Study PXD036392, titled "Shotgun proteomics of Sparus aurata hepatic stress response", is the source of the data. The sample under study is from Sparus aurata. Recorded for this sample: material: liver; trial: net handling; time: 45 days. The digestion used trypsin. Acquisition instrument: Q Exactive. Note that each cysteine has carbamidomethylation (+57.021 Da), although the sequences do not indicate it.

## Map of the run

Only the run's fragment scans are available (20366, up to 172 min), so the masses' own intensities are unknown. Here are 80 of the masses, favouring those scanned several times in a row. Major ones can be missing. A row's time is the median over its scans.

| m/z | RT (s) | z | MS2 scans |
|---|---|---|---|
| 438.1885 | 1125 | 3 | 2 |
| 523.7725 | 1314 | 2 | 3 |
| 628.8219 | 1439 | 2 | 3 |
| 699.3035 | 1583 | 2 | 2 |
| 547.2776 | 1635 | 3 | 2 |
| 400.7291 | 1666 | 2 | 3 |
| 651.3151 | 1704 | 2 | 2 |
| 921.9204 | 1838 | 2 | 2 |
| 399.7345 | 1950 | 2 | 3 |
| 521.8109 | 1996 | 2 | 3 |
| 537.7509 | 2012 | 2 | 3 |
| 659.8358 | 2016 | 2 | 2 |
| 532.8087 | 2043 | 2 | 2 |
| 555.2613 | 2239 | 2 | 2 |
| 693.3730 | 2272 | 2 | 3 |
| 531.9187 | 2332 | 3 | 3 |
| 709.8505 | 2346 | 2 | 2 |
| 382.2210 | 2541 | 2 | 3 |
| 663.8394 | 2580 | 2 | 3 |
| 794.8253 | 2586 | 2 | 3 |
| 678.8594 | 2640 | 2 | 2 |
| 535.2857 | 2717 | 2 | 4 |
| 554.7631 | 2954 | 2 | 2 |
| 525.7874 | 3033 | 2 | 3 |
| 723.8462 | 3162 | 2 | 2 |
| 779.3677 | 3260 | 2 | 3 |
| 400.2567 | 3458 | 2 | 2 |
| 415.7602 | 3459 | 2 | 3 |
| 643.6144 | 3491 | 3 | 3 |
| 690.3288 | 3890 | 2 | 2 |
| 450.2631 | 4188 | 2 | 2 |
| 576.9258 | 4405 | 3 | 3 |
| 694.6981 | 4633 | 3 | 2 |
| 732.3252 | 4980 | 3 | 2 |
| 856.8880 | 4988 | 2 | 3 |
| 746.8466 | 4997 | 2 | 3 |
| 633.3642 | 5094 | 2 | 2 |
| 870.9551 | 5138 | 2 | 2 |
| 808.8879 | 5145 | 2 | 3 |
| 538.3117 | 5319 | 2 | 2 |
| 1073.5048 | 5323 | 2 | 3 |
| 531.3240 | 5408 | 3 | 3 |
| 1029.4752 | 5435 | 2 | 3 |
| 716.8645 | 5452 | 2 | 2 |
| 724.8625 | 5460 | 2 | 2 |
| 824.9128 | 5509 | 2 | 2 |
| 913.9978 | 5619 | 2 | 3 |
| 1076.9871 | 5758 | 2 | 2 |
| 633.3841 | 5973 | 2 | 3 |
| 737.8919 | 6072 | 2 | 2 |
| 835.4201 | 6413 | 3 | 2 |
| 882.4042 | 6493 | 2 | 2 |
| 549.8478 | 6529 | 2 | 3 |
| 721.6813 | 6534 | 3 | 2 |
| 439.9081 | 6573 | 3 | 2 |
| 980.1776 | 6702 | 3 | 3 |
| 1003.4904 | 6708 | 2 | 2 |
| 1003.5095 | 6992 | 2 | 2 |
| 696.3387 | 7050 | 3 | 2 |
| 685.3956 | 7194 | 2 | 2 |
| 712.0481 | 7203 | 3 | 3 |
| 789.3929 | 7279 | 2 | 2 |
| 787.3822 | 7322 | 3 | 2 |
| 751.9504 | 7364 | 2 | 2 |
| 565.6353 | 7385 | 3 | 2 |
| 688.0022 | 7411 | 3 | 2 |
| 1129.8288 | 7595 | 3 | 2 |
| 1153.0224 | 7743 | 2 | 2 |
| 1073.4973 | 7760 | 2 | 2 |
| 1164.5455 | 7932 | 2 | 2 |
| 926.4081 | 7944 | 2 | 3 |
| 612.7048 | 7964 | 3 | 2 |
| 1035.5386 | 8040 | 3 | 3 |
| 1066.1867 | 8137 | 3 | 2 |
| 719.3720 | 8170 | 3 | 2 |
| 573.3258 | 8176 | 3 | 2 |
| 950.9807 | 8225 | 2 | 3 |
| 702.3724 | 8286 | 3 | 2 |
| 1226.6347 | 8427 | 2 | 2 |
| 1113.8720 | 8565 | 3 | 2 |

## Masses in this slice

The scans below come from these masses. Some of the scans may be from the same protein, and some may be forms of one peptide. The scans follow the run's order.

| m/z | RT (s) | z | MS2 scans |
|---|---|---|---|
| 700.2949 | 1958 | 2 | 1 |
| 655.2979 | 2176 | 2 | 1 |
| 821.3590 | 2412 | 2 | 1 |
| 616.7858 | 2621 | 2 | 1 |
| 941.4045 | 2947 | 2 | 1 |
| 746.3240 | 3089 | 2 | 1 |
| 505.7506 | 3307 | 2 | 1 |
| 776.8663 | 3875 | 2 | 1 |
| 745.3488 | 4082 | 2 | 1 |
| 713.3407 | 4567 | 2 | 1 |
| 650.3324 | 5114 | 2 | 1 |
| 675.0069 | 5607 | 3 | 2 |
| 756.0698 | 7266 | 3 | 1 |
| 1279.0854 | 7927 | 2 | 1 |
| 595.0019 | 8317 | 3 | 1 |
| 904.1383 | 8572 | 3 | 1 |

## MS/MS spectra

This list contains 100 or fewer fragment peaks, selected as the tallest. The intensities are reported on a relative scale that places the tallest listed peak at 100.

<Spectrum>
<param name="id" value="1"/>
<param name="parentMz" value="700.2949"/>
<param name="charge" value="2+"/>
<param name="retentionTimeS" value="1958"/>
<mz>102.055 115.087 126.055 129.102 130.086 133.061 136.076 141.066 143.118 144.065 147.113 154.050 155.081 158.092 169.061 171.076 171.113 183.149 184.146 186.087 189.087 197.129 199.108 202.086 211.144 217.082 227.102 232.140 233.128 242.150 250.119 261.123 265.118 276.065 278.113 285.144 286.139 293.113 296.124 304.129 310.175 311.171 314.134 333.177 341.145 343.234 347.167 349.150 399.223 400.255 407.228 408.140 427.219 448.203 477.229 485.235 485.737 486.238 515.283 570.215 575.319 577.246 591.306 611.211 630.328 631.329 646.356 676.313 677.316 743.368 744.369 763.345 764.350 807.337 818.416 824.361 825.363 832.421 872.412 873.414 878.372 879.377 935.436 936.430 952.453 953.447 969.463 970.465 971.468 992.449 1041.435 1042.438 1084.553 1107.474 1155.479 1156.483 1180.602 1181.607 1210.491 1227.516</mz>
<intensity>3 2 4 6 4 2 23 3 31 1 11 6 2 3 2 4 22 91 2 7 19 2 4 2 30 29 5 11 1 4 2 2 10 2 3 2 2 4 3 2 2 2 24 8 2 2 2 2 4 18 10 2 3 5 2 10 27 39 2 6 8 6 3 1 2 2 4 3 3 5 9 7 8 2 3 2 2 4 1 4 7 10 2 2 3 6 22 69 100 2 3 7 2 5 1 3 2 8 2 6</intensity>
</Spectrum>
Peaks accounted for:
* 147.113 = y1
* 310.175 = y2
* 407.228 = y3
* 575.319 = y5
* 646.356 = y6
* 832.421 = y8
* 992.449 = y9
* 1107.474 = y10
* 293.113 = b2
* 408.140 = b3
* 129.102 = y1-H2O
* 130.086 = y1-NH3
* 265.118 = a2
* 102.055 = imm E
* 136.076 = imm Y
Candidates:
#1 YEDCGEAPAPYK (prob. 90%)
Protein: Sodium/potassium-transporting ATPase subunit beta (ATP1B1, A0A671UZW6)

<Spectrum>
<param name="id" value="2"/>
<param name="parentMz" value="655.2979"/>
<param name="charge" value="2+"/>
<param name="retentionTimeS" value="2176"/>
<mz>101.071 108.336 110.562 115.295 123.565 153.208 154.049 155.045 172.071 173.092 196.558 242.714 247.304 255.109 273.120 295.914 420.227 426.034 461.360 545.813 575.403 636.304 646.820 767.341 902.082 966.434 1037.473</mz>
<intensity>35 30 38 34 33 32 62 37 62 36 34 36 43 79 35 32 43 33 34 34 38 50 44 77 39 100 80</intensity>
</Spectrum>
Peaks accounted for:
* 420.227 = y3
* 636.304 = y5
* 767.341 = y6
* 966.434 = y8
* 1037.473 = y9
* 172.071 = b2
* 273.120 = b3
* 155.045 = b2-NH3
* 255.109 = b3-H2O
* 173.092 = internal TA
* 101.071 = imm Q
Candidates:
#1 GNTAAQMSECLK (prob. 99%)
Protein: a variant or close relative of Serpin B6 (LOC115569725, A0A671Z396)

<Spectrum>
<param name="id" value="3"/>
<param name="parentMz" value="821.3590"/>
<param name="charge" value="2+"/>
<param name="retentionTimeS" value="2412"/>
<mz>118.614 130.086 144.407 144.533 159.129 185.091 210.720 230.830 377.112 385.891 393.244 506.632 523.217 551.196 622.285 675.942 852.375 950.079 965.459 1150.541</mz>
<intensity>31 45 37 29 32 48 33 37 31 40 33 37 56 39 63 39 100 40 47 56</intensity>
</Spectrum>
Peaks accounted for:
* 523.217 = y4
* 622.285 = y5
* 852.375 = y7
* 965.459 = y8
* 1150.541 = y10
* 130.086 = y1-NH3
* 185.091 = b2-H2O
* 377.112 = internal TCD
Candidates:
#1 TTECGQLTEVTCDK (prob. 90%)
Protein: Neural cell adhesion molecule 3 (ncam3, A0A671WMP0)

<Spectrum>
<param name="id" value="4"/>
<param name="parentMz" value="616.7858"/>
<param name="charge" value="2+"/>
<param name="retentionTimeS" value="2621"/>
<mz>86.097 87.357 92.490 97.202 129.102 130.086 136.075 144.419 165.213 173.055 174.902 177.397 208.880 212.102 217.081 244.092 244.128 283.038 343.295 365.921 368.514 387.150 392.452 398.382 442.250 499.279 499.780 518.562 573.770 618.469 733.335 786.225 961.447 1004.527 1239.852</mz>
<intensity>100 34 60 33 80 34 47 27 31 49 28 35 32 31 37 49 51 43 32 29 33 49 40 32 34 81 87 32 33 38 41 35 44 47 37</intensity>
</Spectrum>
Peaks accounted for:
* 733.335 = y6
* 961.447 = y8
* 173.055 = b2
* 387.150 = b4
* 129.102 = y1-H2O
* 130.086 = y1-NH3
* 244.128 = a3
* 86.097 = imm L/I
Candidates:
#1 DGVDIDEENVK (prob. 90%)
Protein: Neural cell adhesion molecule 3 (ncam3, A0A671WMP0)

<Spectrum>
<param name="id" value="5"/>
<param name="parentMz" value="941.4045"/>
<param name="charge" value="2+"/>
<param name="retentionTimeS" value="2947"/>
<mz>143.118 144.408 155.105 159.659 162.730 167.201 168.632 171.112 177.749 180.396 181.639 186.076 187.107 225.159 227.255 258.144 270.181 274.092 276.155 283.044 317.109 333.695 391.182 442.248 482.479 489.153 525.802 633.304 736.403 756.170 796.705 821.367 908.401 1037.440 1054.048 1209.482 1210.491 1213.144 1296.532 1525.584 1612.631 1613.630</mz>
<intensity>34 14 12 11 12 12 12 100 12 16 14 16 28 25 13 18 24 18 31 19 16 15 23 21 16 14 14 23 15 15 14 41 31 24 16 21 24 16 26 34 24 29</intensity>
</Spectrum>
Peaks accounted for:
* 276.155 = y2
* 391.182 = y3
* 633.304 = y5
* 821.367 = y7
* 908.401 = y8
* 1037.440 = y9
* 1209.482 = y11
* 1296.532 = y12
* 1525.584 = y15
* 1612.631 = y16
* 171.112 = b2
* 270.181 = b3
* 258.144 = y2-H2O
* 143.118 = a2
* 187.107 = internal VS
* 317.109 = internal SGGD
* 1210.491 = y11 isotope
* 1613.630 = y16 isotope
Candidates:
#1 VAVSGGDSGDESGMELDEK (prob. 99%)
Protein: Solute carrier family 7 member 3a (SLC7A3, A0A671VIH4)

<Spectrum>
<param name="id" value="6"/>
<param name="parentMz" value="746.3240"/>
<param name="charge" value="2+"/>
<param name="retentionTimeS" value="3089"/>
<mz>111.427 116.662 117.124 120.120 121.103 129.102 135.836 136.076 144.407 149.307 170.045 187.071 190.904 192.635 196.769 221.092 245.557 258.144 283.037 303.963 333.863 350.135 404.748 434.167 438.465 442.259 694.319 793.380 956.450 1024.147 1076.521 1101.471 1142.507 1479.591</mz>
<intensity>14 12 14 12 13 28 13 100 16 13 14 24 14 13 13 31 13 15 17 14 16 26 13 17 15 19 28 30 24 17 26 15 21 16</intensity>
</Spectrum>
Peaks accounted for:
* 694.319 = y6
* 793.380 = y7
* 956.450 = y8
* 1142.507 = y10
* 187.071 = b2
* 350.135 = b3
* 129.102 = y1-H2O
* 136.076 = imm Y
Candidates:
#1 ADYGEYVCTATNK (prob. 90%)
Protein: Neural cell adhesion molecule 3 (ncam3, A0A671WMP0)

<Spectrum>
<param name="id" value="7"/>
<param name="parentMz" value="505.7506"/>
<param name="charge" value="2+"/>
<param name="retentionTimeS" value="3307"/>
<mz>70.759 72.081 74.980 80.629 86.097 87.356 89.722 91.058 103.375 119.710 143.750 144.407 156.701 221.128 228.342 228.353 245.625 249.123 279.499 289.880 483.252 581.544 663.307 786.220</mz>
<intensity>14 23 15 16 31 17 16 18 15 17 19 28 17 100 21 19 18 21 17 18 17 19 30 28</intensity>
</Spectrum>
Peaks accounted for:
* 663.307 = y5
* 249.123 = b2
* 221.128 = a2
* 72.081 = imm V
Candidates:
#1 TFVWNSEK (prob. 90%)
Protein: Sodium/potassium-transporting ATPase subunit beta (ATP1B1, A0A671UZW6)

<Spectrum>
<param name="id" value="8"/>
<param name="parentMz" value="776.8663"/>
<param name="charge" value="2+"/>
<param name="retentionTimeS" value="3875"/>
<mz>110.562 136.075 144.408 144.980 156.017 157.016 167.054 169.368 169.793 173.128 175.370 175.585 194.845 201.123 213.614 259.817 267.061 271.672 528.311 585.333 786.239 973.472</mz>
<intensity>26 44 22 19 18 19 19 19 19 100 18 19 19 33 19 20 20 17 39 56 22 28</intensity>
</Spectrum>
Peaks accounted for:
* 528.311 = y5
* 585.333 = y6
* 973.472 = y9
* 201.123 = b2
* 173.128 = a2
* 136.075 = imm Y
Candidates:
#1 TVYTDDCLGPGNLK (prob. 90%)
Protein: Glucuronokinase with putative uridyl pyrophosphorylase (gkup, A0A671UCS4)

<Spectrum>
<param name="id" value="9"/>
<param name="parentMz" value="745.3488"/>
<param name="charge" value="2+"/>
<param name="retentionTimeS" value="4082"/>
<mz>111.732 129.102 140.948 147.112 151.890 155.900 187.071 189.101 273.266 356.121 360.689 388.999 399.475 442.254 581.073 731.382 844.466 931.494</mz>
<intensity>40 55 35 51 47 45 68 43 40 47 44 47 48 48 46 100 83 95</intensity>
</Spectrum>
Peaks accounted for:
* 147.112 = y1
* 731.382 = y6
* 844.466 = y7
* 931.494 = y8
* 187.071 = b2
* 129.102 = y1-H2O
Candidates:
#1 ADEDQSLGNWQVK (prob. 90%)
Protein: Lamin A (LMNA, A0A671W445)

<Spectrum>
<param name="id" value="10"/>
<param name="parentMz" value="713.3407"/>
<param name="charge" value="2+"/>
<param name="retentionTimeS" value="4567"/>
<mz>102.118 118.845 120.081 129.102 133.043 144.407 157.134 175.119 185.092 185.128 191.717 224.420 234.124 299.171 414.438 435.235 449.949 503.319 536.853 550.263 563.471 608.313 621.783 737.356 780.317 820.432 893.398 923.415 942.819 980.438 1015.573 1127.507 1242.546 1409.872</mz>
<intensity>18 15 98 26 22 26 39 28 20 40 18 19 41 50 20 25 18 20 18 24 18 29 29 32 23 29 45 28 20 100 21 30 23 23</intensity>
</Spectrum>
Peaks accounted for:
* 175.119 = y1
* 608.313 = y5
* 737.356 = y6
* 923.415 = y8
* 980.438 = y9
* 1127.507 = y10
* 185.128 = b2
* 299.171 = b3
* 157.134 = a2
* 120.081 = imm F
Candidates:
#1 ALNFGGEESQFAR (prob. 99%)
Protein: Solute carrier family 7 member 3a (SLC7A3, A0A671VIH4)

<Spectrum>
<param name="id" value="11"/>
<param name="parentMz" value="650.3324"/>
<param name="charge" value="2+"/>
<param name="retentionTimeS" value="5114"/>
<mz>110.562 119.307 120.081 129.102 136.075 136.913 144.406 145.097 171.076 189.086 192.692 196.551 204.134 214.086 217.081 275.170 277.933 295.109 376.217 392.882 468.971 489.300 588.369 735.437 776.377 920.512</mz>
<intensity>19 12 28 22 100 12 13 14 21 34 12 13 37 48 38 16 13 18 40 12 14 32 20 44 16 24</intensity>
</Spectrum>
Peaks accounted for:
* 204.134 = y2
* 275.170 = y3
* 376.217 = y4
* 489.300 = y5
* 588.369 = y6
* 735.437 = y7
* 920.512 = y9
* 217.081 = b2
* 129.102 = y1-H2O
* 189.086 = a2
* 120.081 = imm F
* 136.075 = imm Y
Candidates:
#1 TDYGQFVLTAGK (prob. 99%)
Protein: Calreticulin (CALR, A0A671VE88)

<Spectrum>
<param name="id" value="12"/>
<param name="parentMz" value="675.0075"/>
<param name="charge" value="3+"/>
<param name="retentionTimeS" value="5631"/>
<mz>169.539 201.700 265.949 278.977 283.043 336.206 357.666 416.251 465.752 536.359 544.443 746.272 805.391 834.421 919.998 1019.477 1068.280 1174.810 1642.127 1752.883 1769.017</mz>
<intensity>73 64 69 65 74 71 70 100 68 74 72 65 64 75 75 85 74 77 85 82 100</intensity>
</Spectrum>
Peaks accounted for:
* 416.251 = y4
* 1019.477 = y9
* 834.421 = b7
* 465.752 = b8-NH3++
Candidates:
#1 RYPNVFGIGDCTNLPTAK (prob. 60%)
Protein: Sulfide:quinone oxidoreductase, mitochondrial (SQOR, A0A671WFM4), if the peptide is right

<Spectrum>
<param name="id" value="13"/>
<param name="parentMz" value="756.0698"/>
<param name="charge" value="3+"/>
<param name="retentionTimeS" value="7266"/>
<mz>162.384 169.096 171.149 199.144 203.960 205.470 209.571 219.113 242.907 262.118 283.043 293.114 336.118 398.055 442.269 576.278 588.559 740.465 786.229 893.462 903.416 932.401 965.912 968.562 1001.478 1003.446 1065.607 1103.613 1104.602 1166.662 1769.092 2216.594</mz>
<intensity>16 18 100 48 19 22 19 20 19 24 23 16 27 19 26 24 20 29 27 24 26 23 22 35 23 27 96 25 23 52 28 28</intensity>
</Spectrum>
Peaks accounted for:
* 740.465 = y7
* 968.562 = y9
* 1065.607 = y10
* 1166.662 = y11
* 199.144 = b2
* 1001.478 = b8
* 171.149 = a2
* 293.114 = internal EY
Candidates:
#1 VVEYEMLHVTPPMGPNLVIK (prob. 90%)
Protein: Sulfide:quinone oxidoreductase, mitochondrial (SQOR, A0A671WFM4)

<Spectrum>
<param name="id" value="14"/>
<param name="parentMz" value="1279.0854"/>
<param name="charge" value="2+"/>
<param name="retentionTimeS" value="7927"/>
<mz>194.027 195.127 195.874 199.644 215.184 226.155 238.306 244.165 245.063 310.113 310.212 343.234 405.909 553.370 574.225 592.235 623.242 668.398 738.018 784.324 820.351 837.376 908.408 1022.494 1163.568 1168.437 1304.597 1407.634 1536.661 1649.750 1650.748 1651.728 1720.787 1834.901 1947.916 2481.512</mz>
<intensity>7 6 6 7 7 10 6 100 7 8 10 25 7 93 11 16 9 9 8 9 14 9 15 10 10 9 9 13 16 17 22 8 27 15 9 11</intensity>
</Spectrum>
Peaks accounted for:
* 244.165 = y2
* 343.234 = y3
* 553.370 = y5
* 668.398 = y6
* 1163.568 = y10
* 1407.634 = y12
* 1536.661 = y13
* 1649.750 = y14
* 1720.787 = y15
* 1947.916 = y17
* 837.376 = b9
* 908.408 = b10
* 226.155 = y2-H2O
* 592.235 = b7-H2O
* 820.351 = b9-NH3
* 310.212 = internal PIV
* 1650.748 = y14 isotope
Candidates:
#1 GGSGSTYNLALEEDCMFGDPIVPK (prob. 90%)
Protein: Cathepsin Z (CTSZ, A0A671YI65)

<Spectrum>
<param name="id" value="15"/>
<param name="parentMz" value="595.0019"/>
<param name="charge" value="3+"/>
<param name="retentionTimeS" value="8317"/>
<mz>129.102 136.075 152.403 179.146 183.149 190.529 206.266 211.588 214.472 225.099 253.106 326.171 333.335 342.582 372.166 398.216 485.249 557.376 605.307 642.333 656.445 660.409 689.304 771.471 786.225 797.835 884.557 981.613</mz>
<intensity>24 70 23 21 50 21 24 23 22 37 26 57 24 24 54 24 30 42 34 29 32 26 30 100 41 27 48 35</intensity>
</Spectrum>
Peaks accounted for:
* 557.376 = y5
* 656.445 = y6
* 771.471 = y7
* 884.557 = y8
* 981.613 = y9
* 225.099 = b2
* 372.166 = b3
* 485.249 = b4
* 326.171 = internal PLD
* 398.216 = internal HFL
* 136.075 = imm Y
Candidates:
#1 SHFLPGYPLDVVALVR (prob. 99%)
Protein: Complement C4B (Chido/Rodgers blood group) (c4b, A0A671UBJ1)

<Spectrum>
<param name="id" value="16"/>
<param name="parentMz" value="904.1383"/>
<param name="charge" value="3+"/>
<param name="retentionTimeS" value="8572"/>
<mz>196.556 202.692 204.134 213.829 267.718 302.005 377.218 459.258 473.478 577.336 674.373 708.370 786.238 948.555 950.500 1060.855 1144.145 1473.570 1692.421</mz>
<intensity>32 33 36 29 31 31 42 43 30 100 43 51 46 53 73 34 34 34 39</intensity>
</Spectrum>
Peaks accounted for:
* 204.134 = y2
* 577.336 = y5
* 708.370 = y6
* 950.500 = y8
* 377.218 = b3
* 948.555 = b8
* 459.258 = internal FPLT
Candidates:
#1 TKFPLTFIPEANCQILEMPYIGK (prob. 90%)
Protein: Serpin B6 (LOC115569725, A0A671Z396)

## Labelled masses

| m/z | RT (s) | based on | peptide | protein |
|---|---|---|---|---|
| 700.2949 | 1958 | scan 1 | YEDCGEAPAPYK | ATP1B1 |
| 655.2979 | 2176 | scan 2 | GNTAAQMSECLK | a variant or close relative of Serpin B6 (A0A671Z396) |
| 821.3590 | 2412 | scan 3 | TTECGQLTEVTCDK | ncam3 |
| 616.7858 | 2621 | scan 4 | DGVDIDEENVK | ncam3 |
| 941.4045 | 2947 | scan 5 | VAVSGGDSGDESGMELDEK | SLC7A3 |
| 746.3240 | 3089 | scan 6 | ADYGEYVCTATNK | ncam3 |
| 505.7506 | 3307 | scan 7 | TFVWNSEK | ATP1B1 |
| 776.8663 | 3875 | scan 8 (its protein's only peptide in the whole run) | TVYTDDCLGPGNLK | gkup (rests on one peptide) |
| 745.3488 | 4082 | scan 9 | ADEDQSLGNWQVK | LMNA |
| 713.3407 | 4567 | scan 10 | ALNFGGEESQFAR | SLC7A3 |
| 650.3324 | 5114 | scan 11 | TDYGQFVLTAGK | CALR |
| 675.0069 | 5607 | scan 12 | RYPNVFGIGDCTNLPTAK (uncertain) | SQOR, if the peptide is right |
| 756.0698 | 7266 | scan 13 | VVEYEMLHVTPPMGPNLVIK | SQOR |
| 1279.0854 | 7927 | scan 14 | GGSGSTYNLALEEDCMFGDPIVPK | CTSZ |
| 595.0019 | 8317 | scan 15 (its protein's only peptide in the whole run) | SHFLPGYPLDVVALVR | c4b (rests on one peptide) |
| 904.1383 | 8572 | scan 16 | TKFPLTFIPEANCQILEMPYIGK | Serpin B6 (A0A671Z396) |

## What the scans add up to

- Scans 1 and 7: 2 peptides of Sodium/potassium-transporting ATPase subunit beta (ATP1B1, A0A671UZW6). These scans cover residues 13-20 and 122-133 of its 301 residues.
- Scans 2 and 16: 2 peptides of Serpin B6 (LOC115569725, A0A671Z396) or of its close relatives.
- Scans 3, 4 and 6: 3 peptides of Neural cell adhesion molecule 3 (ncam3, A0A671WMP0). These scans cover residues 57-67, 270-282 and 665-678 of its 698 residues.
- Scans 5 and 10: 2 peptides of Solute carrier family 7 member 3a (SLC7A3, A0A671VIH4). These scans cover residues 17-29 and 450-468 of its 654 residues.